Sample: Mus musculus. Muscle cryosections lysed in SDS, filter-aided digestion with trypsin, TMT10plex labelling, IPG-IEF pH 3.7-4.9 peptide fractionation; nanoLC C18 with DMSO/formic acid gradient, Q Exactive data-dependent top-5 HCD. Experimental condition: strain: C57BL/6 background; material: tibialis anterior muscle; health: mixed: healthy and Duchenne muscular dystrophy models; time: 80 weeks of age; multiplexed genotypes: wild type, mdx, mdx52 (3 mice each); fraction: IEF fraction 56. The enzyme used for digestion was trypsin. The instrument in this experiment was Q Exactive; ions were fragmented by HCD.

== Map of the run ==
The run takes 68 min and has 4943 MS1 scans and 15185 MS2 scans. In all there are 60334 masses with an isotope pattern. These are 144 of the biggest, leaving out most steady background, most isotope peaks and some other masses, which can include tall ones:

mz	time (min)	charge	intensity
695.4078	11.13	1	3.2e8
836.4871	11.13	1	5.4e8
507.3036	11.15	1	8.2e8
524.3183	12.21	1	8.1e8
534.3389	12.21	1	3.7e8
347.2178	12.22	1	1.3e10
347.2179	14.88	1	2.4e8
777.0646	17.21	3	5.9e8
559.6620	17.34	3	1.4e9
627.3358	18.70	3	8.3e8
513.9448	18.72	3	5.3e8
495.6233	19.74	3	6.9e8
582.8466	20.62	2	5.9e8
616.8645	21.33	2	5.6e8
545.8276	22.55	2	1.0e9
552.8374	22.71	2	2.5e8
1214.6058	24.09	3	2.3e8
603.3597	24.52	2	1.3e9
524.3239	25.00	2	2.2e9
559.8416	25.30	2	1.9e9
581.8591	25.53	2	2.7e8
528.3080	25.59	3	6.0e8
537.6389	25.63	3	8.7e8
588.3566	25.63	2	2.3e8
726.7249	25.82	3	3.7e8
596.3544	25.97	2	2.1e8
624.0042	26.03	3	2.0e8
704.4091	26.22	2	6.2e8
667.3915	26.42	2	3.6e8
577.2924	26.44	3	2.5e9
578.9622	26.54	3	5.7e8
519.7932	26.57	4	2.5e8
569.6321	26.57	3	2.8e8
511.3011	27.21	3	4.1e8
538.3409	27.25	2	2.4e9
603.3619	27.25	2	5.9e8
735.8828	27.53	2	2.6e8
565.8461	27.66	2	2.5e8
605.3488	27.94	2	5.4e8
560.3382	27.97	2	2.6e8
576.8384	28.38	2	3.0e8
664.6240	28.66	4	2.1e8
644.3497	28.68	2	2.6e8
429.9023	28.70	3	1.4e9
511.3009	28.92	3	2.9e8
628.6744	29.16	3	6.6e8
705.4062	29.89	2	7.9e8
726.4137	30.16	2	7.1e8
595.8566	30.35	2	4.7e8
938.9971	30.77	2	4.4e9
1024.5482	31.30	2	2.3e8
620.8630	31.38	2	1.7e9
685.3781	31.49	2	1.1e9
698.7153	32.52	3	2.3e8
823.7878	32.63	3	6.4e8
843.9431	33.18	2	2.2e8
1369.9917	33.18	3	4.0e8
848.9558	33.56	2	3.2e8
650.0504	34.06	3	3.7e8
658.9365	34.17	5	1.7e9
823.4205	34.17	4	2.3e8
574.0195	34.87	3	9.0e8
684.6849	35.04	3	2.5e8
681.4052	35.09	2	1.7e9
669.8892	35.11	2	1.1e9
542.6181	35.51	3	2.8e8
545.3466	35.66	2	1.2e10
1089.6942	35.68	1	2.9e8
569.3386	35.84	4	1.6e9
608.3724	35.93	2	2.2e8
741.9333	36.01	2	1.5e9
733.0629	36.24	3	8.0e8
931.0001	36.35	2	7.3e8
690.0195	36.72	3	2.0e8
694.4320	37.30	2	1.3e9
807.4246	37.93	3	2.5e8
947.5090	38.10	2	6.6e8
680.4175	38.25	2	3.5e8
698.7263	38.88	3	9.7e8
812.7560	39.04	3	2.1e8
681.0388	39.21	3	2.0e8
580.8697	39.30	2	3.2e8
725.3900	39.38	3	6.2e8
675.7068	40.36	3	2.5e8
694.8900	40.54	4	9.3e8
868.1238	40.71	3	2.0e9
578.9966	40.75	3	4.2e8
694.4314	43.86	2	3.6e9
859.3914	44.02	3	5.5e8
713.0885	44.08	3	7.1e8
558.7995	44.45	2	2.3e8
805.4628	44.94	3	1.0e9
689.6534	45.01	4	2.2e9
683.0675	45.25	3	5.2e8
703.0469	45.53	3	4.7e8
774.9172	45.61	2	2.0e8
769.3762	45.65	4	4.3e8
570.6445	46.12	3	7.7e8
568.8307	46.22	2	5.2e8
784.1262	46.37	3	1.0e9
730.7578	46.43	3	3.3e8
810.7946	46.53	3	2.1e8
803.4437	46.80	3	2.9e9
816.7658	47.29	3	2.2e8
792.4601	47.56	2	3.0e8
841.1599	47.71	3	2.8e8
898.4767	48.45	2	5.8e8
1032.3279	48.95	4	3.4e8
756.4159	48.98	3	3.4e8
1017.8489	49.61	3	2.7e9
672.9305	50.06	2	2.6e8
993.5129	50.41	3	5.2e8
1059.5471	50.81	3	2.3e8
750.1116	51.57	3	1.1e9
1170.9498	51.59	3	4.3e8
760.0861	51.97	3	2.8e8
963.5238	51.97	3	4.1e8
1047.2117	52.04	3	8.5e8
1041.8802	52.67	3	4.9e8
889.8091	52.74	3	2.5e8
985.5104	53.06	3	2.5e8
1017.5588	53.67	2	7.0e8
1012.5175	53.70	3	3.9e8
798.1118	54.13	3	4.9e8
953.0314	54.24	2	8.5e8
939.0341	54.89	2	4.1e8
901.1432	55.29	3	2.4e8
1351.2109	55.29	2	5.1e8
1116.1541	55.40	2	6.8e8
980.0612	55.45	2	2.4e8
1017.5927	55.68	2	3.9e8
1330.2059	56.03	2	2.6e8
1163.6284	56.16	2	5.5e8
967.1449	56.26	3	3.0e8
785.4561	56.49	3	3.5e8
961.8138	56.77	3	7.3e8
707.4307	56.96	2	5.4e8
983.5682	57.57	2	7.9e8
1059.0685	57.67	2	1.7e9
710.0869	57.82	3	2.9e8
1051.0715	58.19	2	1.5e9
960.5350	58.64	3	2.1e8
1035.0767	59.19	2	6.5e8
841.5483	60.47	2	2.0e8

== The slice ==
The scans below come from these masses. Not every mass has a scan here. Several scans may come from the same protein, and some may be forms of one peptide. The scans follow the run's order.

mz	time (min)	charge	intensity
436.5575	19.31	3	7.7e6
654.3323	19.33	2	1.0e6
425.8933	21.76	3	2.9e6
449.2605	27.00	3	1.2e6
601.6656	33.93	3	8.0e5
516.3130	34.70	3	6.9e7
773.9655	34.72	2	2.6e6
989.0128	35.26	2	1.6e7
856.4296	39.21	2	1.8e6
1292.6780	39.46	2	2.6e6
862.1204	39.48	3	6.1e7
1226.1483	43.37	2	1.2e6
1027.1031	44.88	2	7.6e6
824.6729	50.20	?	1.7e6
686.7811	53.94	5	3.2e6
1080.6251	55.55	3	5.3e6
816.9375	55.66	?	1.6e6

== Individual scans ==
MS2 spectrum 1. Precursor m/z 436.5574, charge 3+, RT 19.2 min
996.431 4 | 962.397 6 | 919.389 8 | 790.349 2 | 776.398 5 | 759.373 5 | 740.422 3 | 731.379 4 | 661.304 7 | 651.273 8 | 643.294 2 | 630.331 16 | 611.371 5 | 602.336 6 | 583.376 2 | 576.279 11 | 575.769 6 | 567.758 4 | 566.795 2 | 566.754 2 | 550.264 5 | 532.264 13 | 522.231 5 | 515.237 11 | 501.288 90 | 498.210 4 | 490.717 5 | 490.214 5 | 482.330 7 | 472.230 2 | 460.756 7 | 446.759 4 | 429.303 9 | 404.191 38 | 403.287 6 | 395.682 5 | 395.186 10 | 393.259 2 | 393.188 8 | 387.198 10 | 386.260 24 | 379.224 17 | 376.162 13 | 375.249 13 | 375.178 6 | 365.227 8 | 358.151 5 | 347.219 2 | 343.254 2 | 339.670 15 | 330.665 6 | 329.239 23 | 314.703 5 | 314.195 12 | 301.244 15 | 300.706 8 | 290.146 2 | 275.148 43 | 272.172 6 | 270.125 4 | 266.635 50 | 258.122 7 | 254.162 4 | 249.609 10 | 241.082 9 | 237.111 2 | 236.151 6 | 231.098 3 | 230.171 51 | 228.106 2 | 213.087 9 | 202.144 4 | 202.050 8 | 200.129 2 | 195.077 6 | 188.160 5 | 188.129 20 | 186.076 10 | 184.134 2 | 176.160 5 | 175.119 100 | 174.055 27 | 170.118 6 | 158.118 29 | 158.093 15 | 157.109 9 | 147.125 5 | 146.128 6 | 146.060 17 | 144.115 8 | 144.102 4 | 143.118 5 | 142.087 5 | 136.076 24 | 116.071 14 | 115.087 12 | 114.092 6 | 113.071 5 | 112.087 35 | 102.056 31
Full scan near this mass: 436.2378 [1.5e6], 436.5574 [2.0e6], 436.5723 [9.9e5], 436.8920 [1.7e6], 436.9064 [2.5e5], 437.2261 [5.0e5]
Possible identities:
- (tmt)-VGDEEW(diox)RR	probable, 90%
Fragment annotation: 102.056 -> imm. E, 112.087 -> imm. R-NH3, 157.109 -> y1-H2O+, 158.093 -> y1-NH3+, 175.119 -> y1+, 230.171 -> tag ion, 266.635 -> y3-NH3++, 275.148 -> y3++, 301.244 -> a1+, 314.195 -> y2-NH3+, 329.239 -> b1+, 330.665 -> y4-H2O++, 339.670 -> y4++, 375.178 -> int W(diox)R, 386.260 -> b2+, 395.186 -> y5-H2O++, 395.682 -> y5-NH3++, 404.191 -> y5++, 490.214 -> y7++, 490.717 -> y7++ iso1, 501.288 -> b3+, 532.264 -> y3-NH3+, 602.336 -> a4+, 630.331 -> b4+, 661.304 -> y4-NH3+, 731.379 -> a5+, 759.373 -> b5+, 790.349 -> y5-NH3+, 962.397 -> y7-NH3+

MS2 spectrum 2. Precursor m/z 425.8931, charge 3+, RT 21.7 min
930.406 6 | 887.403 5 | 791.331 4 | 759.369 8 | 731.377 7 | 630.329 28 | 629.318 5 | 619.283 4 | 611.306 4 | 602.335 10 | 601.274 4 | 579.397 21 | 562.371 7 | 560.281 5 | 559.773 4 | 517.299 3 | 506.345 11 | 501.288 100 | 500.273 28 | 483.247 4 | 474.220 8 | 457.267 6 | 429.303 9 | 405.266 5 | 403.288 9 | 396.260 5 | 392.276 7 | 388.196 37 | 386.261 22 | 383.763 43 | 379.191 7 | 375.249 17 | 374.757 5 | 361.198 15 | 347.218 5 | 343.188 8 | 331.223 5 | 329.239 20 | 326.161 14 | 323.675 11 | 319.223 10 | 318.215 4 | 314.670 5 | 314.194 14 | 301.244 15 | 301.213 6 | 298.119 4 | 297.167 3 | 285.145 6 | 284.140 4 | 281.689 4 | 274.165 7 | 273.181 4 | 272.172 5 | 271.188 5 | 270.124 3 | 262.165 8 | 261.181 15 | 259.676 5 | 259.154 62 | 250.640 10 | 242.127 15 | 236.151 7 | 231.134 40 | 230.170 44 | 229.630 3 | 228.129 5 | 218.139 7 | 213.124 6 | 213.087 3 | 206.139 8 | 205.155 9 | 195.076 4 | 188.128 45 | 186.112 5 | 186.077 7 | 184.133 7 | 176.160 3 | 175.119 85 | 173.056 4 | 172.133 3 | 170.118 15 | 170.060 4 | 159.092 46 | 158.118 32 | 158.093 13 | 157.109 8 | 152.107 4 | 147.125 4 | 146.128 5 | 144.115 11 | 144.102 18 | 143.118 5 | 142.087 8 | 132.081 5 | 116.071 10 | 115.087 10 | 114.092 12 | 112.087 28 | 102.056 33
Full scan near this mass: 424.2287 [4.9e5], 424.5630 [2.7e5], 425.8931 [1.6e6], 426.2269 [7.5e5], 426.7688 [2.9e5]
Compared with scan 1, this peptide measures about 31.99 Da lighter. Shared peaks include scan 1's b1+, b2+, b3+, b4+, b5+ and y1+. Moved by the same mass, divided by the ion's charge: scan 1's y3++ to 259.154, y4++ to 323.675, y5++ to 388.196, y7++ to 474.220.
Possible identities:
- (tmt)-VGDEEWRR	secure, 99%
Fragment annotation: 102.056 -> imm. E, 112.087 -> imm. R-NH3, 157.109 -> y1-H2O+, 158.093 -> y1-NH3+, 159.092 -> imm. W, 173.056 -> int GD, 175.119 -> y1+, 230.170 -> tag ion, 250.640 -> y3-NH3++, 259.154 -> y3++, 301.244 -> a1+, 314.194 -> y2-NH3+, 314.670 -> y4-H2O++, 323.675 -> y4++, 329.239 -> b1+, 331.223 -> y2+, 343.188 -> int WR, 379.191 -> y5-H2O++, 386.261 -> b2+, 388.196 -> y5++, 474.220 -> y7++, 500.273 -> y3-NH3+, 501.288 -> b3+, 517.299 -> y3+, 601.274 -> int EEWR, 602.335 -> a4+, 629.318 -> y4-NH3+, 630.329 -> b4+, 731.377 -> a5+, 759.369 -> b5+, 930.406 -> y7-NH3+

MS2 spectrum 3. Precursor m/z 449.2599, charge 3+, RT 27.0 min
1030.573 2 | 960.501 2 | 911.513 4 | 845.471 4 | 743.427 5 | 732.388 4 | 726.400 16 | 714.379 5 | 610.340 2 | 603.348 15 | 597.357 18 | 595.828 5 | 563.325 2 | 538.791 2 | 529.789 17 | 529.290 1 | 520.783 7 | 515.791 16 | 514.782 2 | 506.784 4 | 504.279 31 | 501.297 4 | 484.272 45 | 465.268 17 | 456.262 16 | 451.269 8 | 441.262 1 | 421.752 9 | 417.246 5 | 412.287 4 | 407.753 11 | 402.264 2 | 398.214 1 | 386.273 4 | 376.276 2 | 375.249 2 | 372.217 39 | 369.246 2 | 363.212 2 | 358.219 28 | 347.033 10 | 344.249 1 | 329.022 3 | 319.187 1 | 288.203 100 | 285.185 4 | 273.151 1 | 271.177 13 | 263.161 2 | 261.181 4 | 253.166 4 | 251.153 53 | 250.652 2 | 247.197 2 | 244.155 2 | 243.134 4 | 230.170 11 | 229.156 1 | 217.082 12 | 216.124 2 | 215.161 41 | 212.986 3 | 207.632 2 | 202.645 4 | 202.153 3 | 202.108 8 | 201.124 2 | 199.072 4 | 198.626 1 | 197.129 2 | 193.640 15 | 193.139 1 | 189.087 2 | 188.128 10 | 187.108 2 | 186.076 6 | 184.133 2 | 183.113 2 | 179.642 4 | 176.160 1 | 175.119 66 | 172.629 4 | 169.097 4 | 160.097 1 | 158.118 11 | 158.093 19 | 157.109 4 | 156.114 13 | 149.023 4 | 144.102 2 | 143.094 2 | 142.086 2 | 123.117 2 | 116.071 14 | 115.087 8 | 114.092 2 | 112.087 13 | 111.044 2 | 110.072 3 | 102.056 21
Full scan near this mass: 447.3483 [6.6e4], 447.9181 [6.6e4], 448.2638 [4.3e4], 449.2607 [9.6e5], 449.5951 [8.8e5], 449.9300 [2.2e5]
Possible identities:
- (tmt)-RDLEVSEIR	secure, 99%
Fragment annotation: 102.056 -> imm. E, 112.087 -> imm. R-NH3, 157.109 -> y1-H2O+, 158.093 -> y1-NH3+, 169.097 -> int VS-H2O, 175.119 -> y1+, 187.108 -> int VS, 189.087 -> int SE-CO, 193.640 -> b1++, 199.072 -> int SE-H2O, 217.082 -> int SE, 230.170 -> tag ion, 243.134 -> int LE, 251.153 -> b2++, 271.177 -> y2-NH3+, 288.203 -> y2+, 363.212 -> b4-H2O++, 372.217 -> b4++, 386.273 -> b1+, 417.246 -> y3+, 421.752 -> b5++, 456.262 -> b6-H2O++, 465.268 -> b6++, 484.272 -> b2-NH3+, 501.297 -> b2+, 504.279 -> y4+, 520.783 -> b7-H2O++, 529.789 -> b7++, 597.357 -> b3-NH3+, 603.348 -> y5+, 714.379 -> y6-H2O+, 726.400 -> b4-NH3+, 732.388 -> y6+, 743.427 -> b4+, 845.471 -> y7+, 911.513 -> b6-H2O+, 960.501 -> y8+

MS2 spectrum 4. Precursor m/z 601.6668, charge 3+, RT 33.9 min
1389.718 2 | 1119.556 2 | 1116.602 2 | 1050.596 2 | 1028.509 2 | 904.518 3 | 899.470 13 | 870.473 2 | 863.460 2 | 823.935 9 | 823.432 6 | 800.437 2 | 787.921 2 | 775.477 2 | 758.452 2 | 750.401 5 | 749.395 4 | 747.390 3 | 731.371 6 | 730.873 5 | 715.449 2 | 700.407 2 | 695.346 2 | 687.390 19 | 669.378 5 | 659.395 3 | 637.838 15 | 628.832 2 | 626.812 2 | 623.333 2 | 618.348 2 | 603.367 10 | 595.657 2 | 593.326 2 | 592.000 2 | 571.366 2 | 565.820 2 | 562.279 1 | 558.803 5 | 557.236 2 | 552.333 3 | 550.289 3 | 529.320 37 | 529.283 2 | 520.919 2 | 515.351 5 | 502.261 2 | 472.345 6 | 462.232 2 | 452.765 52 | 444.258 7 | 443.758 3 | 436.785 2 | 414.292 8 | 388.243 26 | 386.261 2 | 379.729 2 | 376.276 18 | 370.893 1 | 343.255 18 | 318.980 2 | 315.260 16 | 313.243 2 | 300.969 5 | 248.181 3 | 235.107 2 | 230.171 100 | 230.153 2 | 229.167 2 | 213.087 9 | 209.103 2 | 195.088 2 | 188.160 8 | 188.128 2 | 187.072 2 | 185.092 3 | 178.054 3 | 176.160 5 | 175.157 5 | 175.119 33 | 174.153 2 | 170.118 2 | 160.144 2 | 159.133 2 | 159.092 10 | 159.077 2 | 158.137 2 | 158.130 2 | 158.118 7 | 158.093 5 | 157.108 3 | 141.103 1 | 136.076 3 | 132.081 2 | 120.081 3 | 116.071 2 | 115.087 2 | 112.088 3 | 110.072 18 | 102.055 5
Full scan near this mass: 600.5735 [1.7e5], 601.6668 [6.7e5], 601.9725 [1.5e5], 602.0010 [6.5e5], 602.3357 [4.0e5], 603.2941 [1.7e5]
Possible identities:
- (tmt)-IADASPDEGWK(tmt)R	secure, 99%
Fragment annotation: 102.055 -> imm. E, 112.088 -> imm. R-NH3, 157.108 -> y1-H2O+, 158.093 -> y1-NH3+, 159.077 -> int AS, 159.092 -> imm. W, 175.119 -> y1+, 185.092 -> int SP, 187.072 -> int AD, 213.087 -> int PD, 230.171 -> tag ion, 315.260 -> a1+, 343.255 -> b1+, 379.729 -> y4-NH3++, 388.243 -> y4++, 414.292 -> b2+, 443.758 -> y5-H2O++, 452.765 -> y5++, 515.351 -> y2-NH3+, 529.320 -> b3+, 550.289 -> y7-NH3++, 558.803 -> y7++, 595.657 -> p-H2O+++, 628.832 -> y9-H2O++, 637.838 -> y9++, 659.395 -> a5+, 669.378 -> b5-H2O+, 687.390 -> b5+, 695.346 -> y10++, 730.873 -> y11++, 731.371 -> y11++ iso1, 758.452 -> y4-NH3+, 775.477 -> y4+, 899.470 -> b7+, 904.518 -> y5+, 1028.509 -> b8+, 1116.602 -> y7+

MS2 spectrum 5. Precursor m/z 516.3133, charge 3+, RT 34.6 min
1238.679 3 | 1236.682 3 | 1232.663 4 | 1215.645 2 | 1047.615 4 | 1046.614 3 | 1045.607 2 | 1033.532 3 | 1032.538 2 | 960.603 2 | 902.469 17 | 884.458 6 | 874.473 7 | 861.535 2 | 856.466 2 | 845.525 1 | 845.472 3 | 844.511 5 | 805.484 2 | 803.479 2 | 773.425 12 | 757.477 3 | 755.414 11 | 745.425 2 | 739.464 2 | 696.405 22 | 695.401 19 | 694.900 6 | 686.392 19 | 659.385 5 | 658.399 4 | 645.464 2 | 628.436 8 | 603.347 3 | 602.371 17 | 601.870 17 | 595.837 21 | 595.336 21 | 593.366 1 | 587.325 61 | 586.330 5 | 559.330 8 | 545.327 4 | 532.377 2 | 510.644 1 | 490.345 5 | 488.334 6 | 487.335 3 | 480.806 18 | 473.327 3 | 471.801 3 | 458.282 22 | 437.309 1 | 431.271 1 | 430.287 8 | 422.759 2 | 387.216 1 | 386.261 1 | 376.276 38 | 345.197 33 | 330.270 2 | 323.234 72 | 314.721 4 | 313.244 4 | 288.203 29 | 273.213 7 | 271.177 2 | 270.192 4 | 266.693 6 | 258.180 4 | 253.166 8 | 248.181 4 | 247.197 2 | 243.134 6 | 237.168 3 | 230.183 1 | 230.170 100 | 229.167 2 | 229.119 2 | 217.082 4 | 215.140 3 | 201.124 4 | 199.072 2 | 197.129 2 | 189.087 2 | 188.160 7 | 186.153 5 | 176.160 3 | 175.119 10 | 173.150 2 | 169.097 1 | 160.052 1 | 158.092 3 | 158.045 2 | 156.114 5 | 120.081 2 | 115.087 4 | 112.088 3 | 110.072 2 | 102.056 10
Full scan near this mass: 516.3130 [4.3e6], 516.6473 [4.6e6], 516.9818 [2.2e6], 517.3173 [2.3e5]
Possible identities:
- (tmt)-DLEVSEIRK(tmt)	secure, 99%
Fragment annotation: 102.056 -> imm. E, 112.088 -> imm. R-NH3, 189.087 -> int SE-CO, 199.072 -> int SE-H2O, 201.124 -> int EV-CO, 215.140 -> int LE-CO, 217.082 -> int SE, 229.119 -> int EV, 230.170 -> tag ion, 243.134 -> int LE, 258.180 -> y2-NH3++, 266.693 -> y2++, 270.192 -> int IR, 314.721 -> y3-NH3++, 323.234 -> y3++, 345.197 -> b1+, 376.276 -> y1+, 422.759 -> y5-NH3++, 430.287 -> a2+, 431.271 -> y5++, 458.282 -> b2+, 471.801 -> y6-H2O++, 480.806 -> y6++, 532.377 -> y2+, 545.327 -> y7++, 559.330 -> a3+, 586.330 -> b8++, 587.325 -> b3+, 601.870 -> y8++, 602.371 -> y8++ iso1, 628.436 -> y3-NH3+, 645.464 -> y3+, 658.399 -> a4+, 686.392 -> b4+, 745.425 -> a5+, 755.414 -> b5-H2O+, 757.477 -> y4-NH3+, 773.425 -> b5+, 844.511 -> y5-NH3+, 861.535 -> y5+, 874.473 -> a6+, 884.458 -> b6-H2O+, 902.469 -> b6+, 960.603 -> y6+

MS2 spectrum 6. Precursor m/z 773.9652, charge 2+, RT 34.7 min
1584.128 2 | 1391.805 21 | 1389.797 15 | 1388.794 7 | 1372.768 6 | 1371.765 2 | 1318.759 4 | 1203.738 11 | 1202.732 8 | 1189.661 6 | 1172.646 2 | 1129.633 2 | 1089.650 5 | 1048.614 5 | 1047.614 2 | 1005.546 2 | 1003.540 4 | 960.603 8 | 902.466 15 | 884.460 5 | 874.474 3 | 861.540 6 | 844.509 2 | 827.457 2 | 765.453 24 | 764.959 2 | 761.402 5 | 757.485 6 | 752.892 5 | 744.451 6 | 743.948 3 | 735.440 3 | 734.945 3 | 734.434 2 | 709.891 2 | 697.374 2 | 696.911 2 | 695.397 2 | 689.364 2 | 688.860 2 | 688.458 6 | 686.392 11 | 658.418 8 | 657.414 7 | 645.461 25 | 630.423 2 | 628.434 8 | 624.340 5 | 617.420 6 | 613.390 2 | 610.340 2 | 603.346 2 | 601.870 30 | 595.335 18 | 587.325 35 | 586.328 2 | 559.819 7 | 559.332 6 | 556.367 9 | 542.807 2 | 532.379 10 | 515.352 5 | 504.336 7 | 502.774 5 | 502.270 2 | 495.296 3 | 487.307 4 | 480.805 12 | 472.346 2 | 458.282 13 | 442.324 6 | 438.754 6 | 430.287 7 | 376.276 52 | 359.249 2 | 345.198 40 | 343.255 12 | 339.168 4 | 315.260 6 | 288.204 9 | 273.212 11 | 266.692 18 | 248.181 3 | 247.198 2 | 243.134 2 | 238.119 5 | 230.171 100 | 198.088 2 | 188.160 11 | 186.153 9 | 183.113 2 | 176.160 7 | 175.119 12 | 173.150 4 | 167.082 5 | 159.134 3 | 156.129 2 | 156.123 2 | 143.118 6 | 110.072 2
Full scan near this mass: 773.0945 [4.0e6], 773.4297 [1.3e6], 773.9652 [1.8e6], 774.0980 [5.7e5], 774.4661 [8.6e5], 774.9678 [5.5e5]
The same neutral mass as scan 5, at another charge and at about the same time. Recurring here: scan 5's b8++, y1+, y2+, y3+, y5+, y6+, y6++ and y8++.
Possible identities:
- (tmt)-DLEVSEIRK(tmt)	secure, 99%
Fragment annotation: 230.171 -> tag ion, 243.134 -> int LE, 345.198 -> b1+, 359.249 -> y1-NH3+, 376.276 -> y1+, 430.287 -> a2+, 458.282 -> b2+, 480.805 -> y6++, 515.352 -> y2-NH3+, 532.379 -> y2+, 559.332 -> a3+, 586.328 -> b8++, 587.325 -> b3+, 601.870 -> y8++, 628.434 -> y3-NH3+, 645.461 -> y3+, 686.392 -> b4+, 757.485 -> y4-NH3+, 764.959 -> p-H2O++, 765.453 -> p-NH3++, 844.509 -> y5-NH3+, 861.540 -> y5+, 874.474 -> a6+, 884.460 -> b6-H2O+, 902.466 -> b6+, 960.603 -> y6+, 1089.650 -> y7+, 1202.732 -> y8+, 1203.738 -> y8+ iso1
Another precursor seems to contribute: (tmt)-LVNTVPSATAEPGDSDK(tmt)R [z=3] - 175.119 -> y1+, 442.324 -> b2+, 556.367 -> b3+, 657.414 -> b4+, 734.434 -> y4+, 1003.540 -> y7+

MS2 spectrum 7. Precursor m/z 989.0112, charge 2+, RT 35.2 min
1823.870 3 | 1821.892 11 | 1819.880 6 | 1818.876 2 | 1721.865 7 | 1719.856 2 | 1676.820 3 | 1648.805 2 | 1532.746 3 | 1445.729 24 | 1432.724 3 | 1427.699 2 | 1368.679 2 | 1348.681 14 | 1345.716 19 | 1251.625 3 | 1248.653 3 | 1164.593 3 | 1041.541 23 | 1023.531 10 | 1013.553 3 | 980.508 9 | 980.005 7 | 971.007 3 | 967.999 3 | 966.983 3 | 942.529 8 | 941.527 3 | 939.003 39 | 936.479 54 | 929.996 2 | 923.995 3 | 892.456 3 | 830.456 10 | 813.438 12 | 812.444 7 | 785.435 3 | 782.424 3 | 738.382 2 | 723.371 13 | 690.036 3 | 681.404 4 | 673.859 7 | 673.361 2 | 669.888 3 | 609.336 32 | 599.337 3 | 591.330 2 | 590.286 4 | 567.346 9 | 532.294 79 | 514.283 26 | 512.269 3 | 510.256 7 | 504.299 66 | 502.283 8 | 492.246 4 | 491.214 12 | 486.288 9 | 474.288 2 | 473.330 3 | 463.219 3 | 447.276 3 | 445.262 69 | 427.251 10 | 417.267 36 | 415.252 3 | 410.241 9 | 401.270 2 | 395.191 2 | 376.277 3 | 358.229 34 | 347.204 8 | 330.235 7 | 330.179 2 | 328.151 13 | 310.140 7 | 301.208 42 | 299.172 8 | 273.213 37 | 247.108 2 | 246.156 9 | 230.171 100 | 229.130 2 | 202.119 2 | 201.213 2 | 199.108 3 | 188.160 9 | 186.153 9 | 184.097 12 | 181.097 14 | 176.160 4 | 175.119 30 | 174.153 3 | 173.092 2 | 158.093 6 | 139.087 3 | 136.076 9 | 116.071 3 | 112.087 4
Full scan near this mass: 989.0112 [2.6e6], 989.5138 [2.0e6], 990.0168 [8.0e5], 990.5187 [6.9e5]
Possible identities:
- (tmt)-AGSSPPSK(succ)PTEYVTAR	probable, 90%
Fragment annotation: 112.087 -> imm. R-NH3, 136.076 -> imm. Y, 158.093 -> y1-NH3+, 173.092 -> int TA, 175.119 -> y1+, 181.097 -> int PT-H2O, 199.108 -> int PT, 229.130 -> y2-NH3+, 230.171 -> tag ion, 246.156 -> y2+, 273.213 -> a1+, 301.208 -> b1+, 310.140 -> int PTE-H2O, 328.151 -> int PTE, 330.179 -> y3-NH3+, 330.235 -> a2+, 347.204 -> y3+, 358.229 -> b2+, 417.267 -> a3+, 427.251 -> b3-H2O+, 445.262 -> b3+, 491.214 -> int PTEY, 504.299 -> a4+, 510.256 -> int PPSK(succ), 512.269 -> b8-H2O++, 514.283 -> b4-H2O+, 532.294 -> b4+, 590.286 -> int PTEYV, 591.330 -> y5-H2O+, 609.336 -> y5+, 723.371 -> y12++, 738.382 -> y6+, 785.435 -> a7+, 813.438 -> b7+, 936.479 -> y8+, 980.005 -> p-H2O++, 980.508 -> p-NH3++, 1013.553 -> a8+, 1023.531 -> b8-H2O+, 1041.541 -> b8+, 1164.593 -> y9+, 1251.625 -> y10+, 1348.681 -> y11+, 1368.679 -> b11+, 1445.729 -> y12+, 1676.820 -> y15+

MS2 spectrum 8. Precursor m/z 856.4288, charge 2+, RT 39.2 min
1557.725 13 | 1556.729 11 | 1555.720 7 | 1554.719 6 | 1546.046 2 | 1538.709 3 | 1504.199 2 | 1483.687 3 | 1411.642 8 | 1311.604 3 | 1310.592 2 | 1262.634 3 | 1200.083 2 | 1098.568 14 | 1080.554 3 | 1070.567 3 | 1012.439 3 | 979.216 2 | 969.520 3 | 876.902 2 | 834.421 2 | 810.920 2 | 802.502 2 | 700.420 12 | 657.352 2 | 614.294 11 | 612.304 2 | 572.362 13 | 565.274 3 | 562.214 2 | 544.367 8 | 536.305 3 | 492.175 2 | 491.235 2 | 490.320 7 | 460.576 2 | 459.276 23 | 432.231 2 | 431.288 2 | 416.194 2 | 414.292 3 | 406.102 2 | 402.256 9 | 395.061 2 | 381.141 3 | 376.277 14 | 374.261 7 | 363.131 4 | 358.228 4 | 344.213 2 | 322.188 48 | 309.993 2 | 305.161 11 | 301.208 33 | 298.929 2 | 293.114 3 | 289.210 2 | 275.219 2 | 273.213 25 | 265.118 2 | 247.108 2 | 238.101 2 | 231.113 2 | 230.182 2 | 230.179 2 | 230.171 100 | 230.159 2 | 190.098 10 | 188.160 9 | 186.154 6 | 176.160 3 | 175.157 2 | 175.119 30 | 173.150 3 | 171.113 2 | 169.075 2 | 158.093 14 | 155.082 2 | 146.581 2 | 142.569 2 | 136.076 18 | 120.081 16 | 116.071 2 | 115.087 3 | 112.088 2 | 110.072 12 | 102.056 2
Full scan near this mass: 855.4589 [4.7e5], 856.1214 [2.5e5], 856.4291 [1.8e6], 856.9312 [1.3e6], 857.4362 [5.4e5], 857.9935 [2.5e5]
Possible identities:
- (tmt)-ATGLQEGT(-h2o)EYEFR	uncertain, 40%
- (tmt)-ATGLQE(-h2o)GTEYEFR	outside chance, 30%
- (tmt)-ATGLQEGTE(-h2o)YEFR	outside chance, 15%
The doubt is over which residue is modified.
Fragment annotation for the first candidate: 102.056 -> imm. E, 112.088 -> imm. R-NH3, 120.081 -> imm. F, 136.076 -> imm. Y, 158.093 -> y1-NH3+, 171.113 -> int GL, 175.119 -> y1+, 230.171 -> tag ion, 265.118 -> int EY-CO, 273.213 -> a1+, 293.114 -> int EY, 301.208 -> b1+, 305.161 -> y2-NH3+, 322.188 -> y2+, 374.261 -> a2+, 402.256 -> b2+, 459.276 -> b3+, 544.367 -> a4+, 572.362 -> b4+, 614.294 -> y4+, 700.420 -> b5+, 969.520 -> b8+, 1012.439 -> y8+, 1070.567 -> a9+, 1080.554 -> b9-H2O+, 1098.568 -> b9+, 1310.592 -> y11+, 1311.604 -> y11+ iso1, 1411.642 -> y12+

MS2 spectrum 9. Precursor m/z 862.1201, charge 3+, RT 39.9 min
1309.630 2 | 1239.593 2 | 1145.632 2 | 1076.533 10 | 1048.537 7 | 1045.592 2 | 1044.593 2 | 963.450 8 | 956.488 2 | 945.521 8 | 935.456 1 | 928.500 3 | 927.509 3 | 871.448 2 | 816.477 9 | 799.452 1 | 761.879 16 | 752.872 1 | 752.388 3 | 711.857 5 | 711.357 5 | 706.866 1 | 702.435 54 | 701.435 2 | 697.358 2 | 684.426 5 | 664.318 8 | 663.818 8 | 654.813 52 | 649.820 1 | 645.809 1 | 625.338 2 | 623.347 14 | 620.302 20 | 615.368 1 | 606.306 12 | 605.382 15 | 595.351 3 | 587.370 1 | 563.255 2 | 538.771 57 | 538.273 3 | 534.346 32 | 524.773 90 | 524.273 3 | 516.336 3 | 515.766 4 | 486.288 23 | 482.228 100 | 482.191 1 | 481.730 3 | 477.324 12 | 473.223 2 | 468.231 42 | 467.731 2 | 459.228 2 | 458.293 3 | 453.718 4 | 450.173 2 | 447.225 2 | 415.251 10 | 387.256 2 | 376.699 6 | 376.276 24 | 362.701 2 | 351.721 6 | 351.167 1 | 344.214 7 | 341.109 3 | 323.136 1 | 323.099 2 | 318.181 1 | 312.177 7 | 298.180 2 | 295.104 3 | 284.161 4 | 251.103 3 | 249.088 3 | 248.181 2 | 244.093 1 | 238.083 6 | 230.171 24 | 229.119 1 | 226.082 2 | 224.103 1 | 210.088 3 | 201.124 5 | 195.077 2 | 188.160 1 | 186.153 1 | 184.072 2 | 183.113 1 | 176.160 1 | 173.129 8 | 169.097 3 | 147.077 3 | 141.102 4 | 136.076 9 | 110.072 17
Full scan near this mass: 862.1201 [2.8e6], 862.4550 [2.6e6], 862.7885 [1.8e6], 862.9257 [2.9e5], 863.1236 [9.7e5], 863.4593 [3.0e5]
Possible identities:
- (tmt)-NAAHED(-h2o)GGIYSLTVENPAGTK(tmt)	probable, 85%
Fragment annotation: 110.072 -> imm. H, 136.076 -> imm. Y, 141.102 -> int PA-CO, 169.097 -> int PA, 173.129 -> int SL-CO, 183.113 -> int SL-H2O, 201.124 -> int SL, 226.082 -> int EN-H2O, 229.119 -> int VE, 230.171 -> tag ion, 244.093 -> int EN, 251.103 -> int YS, 312.177 -> b4++, 341.109 -> int ED(-h2o)GG, 344.214 -> b1+, 351.721 -> y5++, 376.276 -> y1+, 376.699 -> b5++, 387.256 -> a2+, 415.251 -> b2+, 453.718 -> b7++, 458.293 -> a3+, 473.223 -> b8-H2O++, 477.324 -> y2+, 482.228 -> b8++, 486.288 -> b3+, 516.336 -> y3-H2O+, 534.346 -> y3+, 538.771 -> b9++, 587.370 -> y4-H2O+, 595.351 -> a4+, 605.382 -> y4+, 620.302 -> b10++, 623.347 -> b4+, 654.813 -> b11-H2O++, 663.818 -> b11++, 664.318 -> b11++ iso1, 684.426 -> y5-H2O+, 702.435 -> y5+, 711.357 -> b12-H2O++, 711.857 -> b12-H2O++ iso1, 752.388 -> b5+, 761.879 -> b13-H2O++, 799.452 -> y6-NH3+, 816.477 -> y6+, 927.509 -> y7-H2O+, 928.500 -> y7-NH3+, 935.456 -> a8+, 945.521 -> y7+, 963.450 -> b8+, 1044.593 -> y8+, 1045.592 -> y8+ iso1, 1048.537 -> a9+, 1076.533 -> b9+, 1145.632 -> y9+, 1239.593 -> b10+

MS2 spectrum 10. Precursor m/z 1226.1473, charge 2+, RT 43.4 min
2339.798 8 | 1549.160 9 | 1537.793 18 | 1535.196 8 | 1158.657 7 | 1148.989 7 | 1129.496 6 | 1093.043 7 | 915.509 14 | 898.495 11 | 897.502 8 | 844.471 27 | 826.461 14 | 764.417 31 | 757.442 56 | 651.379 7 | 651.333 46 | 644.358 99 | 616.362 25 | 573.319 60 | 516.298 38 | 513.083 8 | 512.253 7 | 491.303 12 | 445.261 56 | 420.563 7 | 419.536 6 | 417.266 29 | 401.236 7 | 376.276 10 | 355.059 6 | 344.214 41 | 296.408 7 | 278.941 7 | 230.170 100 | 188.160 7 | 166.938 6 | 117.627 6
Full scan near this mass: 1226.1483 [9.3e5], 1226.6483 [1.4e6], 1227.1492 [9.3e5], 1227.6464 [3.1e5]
Possible identities:
- (tmt)-NTAGAISAPSESTGTIIC(cam)K(tmt)D	secure, 99%
Fragment annotation: 230.170 -> tag ion, 344.214 -> b1+, 417.266 -> a2+, 445.261 -> b2+, 491.303 -> y2+, 516.298 -> b3+, 573.319 -> b4+, 616.362 -> a5+, 644.358 -> b5+, 651.333 -> y3+, 757.442 -> b6+, 764.417 -> y4+, 826.461 -> b7-H2O+, 844.471 -> b7+, 897.502 -> b8-H2O+, 915.509 -> b8+

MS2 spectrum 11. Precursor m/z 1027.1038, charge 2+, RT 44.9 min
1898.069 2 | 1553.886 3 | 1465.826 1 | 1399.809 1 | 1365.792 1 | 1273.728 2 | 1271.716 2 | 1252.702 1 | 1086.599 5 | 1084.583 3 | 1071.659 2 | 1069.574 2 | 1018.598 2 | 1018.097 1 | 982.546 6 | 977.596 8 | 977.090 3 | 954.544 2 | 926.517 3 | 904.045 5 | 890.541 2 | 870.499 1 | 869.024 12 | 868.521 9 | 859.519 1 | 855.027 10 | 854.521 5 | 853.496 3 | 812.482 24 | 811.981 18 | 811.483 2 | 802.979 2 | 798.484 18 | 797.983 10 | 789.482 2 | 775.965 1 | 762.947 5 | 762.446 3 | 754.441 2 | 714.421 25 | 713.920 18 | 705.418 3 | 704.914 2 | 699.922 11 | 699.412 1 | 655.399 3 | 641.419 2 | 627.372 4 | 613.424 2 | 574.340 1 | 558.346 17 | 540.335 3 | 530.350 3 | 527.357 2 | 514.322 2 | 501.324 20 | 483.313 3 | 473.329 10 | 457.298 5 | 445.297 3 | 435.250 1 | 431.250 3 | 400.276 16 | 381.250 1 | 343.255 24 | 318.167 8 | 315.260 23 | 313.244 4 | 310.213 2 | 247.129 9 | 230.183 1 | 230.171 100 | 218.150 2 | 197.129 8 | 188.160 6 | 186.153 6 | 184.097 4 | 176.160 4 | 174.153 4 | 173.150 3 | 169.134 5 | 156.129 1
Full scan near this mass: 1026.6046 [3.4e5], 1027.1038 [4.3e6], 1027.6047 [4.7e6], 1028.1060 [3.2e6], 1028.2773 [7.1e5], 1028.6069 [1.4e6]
Possible identities:
- (tmt)-IGTGPPTESK(succ)PVIAK(tmt)	probable, 90%
Fragment annotation: 230.171 -> tag ion, 310.213 -> int PVI, 315.260 -> a1+, 343.255 -> b1+, 381.250 -> int PVIA, 400.276 -> b2+, 473.329 -> a3+, 483.313 -> b3-H2O+, 501.324 -> b3+, 530.350 -> a4+, 540.335 -> b4-H2O+, 558.346 -> b4+, 655.399 -> b5+, 853.496 -> b7+, 954.544 -> a8+, 982.546 -> b8+, 1018.097 -> p-H2O++, 1018.598 -> p-NH3++, 1069.574 -> b9+, 1071.659 -> y7+

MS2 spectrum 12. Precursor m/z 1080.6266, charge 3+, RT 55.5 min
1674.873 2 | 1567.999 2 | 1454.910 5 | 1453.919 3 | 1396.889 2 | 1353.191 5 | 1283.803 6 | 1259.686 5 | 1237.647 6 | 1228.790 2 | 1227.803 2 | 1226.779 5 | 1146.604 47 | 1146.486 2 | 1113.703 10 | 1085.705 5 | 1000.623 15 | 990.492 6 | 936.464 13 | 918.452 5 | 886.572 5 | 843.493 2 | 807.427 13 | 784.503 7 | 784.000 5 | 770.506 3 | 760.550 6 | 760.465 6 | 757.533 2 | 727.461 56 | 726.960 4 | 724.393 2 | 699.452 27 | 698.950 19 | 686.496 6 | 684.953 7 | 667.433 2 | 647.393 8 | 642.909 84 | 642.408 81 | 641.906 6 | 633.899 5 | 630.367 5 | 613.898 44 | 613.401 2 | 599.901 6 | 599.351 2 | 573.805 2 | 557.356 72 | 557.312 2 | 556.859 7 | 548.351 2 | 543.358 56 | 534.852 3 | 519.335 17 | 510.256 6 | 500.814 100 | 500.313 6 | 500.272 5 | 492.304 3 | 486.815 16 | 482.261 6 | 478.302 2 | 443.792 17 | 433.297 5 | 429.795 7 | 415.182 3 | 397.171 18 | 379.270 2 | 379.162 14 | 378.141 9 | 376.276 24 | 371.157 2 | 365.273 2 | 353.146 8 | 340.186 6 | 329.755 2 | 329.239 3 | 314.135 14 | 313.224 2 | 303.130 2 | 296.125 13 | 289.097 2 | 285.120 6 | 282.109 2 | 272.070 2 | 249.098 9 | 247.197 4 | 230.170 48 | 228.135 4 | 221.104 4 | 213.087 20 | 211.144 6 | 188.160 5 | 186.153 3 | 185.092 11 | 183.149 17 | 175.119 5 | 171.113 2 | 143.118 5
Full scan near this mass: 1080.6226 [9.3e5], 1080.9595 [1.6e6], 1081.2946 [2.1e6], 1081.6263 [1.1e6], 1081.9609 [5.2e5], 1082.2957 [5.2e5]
Possible identities:
- (tmt)-VK(tmt)AENIIGLGLPDTTIPIEC(cam)QE(me)K(tmt)	probable, 90%
Fragment annotation: 143.118 -> int IG-CO, 171.113 -> int IG, 183.149 -> int LP-CO, 185.092 -> int PD-CO, 211.144 -> int LP, 213.087 -> int PD, 228.135 -> int NI, 230.170 -> tag ion, 289.097 -> int C(cam)Q, 296.125 -> int PDT-H2O, 314.135 -> int PDT, 329.239 -> b1+, 340.186 -> int PIE, 376.276 -> y1+, 379.270 -> b3++, 415.182 -> int PDTT, 443.792 -> b4++, 492.304 -> b5-NH3++, 500.814 -> b5++, 519.335 -> y2+, 548.351 -> b6-H2O++, 557.356 -> b6++, 573.805 -> y7++, 613.898 -> b7++, 630.367 -> y3-NH3+, 633.899 -> b8-NH3++, 642.408 -> b8++, 642.909 -> b8++ iso1, 647.393 -> y3+, 686.496 -> b2+, 698.950 -> b9++, 699.452 -> b9++ iso1, 727.461 -> b10++, 757.533 -> b3+, 784.000 -> b11++, 784.503 -> b11++ iso1, 807.427 -> y4+, 886.572 -> b4+, 918.452 -> y5-H2O+, 936.464 -> y5+, 1000.623 -> b5+, 1085.705 -> a6+, 1113.703 -> b6+, 1146.604 -> y7+, 1226.779 -> b7+, 1259.686 -> y8+, 1283.803 -> b8+, 1396.889 -> b9+, 1453.919 -> b10+

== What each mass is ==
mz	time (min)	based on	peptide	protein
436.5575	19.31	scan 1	(tmt)-VGDEEW(diox)RR	Ttn
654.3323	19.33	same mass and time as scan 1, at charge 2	(tmt)-VGDEEW(diox)RR	Ttn
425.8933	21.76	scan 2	(tmt)-VGDEEWRR	Ttn
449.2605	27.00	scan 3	(tmt)-RDLEVSEIR	Ttn
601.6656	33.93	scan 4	(tmt)-IADASPDEGWK(tmt)R	Ttn
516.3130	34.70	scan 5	(tmt)-DLEVSEIRK(tmt)	Ttn
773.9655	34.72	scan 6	(tmt)-DLEVSEIRK(tmt)	Ttn
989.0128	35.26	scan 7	(tmt)-AGSSPPSK(succ)PTEYVTAR	Ttn
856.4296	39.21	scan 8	(tmt)-ATGLQEGT(-h2o)EYEFR (site uncertain)	Ttn
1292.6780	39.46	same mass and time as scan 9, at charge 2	(tmt)-NAAHED(-h2o)GGIYSLTVENPAGTK(tmt)	Ttn
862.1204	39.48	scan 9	(tmt)-NAAHED(-h2o)GGIYSLTVENPAGTK(tmt)	Ttn
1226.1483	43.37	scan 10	(tmt)-NTAGAISAPSESTGTIIC(cam)K(tmt)D	Ttn
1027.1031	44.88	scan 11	(tmt)-IGTGPPTESK(succ)PVIAK(tmt)	Ttn
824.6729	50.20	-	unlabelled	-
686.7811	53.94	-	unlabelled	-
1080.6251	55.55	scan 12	(tmt)-VK(tmt)AENIIGLGLPDTTIPIEC(cam)QE(me)K(tmt)	Ttn
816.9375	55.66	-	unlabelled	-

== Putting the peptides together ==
- Scans 1, 2, 3, 4, 5, 6, 7, 8, 9, 10, 11 and 12: 10 peptides of Titin (Ttn, A2ASS6). These scans cover residues 18943-18950, 19067-19087, 19103-19112, 19271-19293, 20165-20179, 20328-20339, 20961-20976, 21338-21350 and 22141-22160 of its 35213 residues.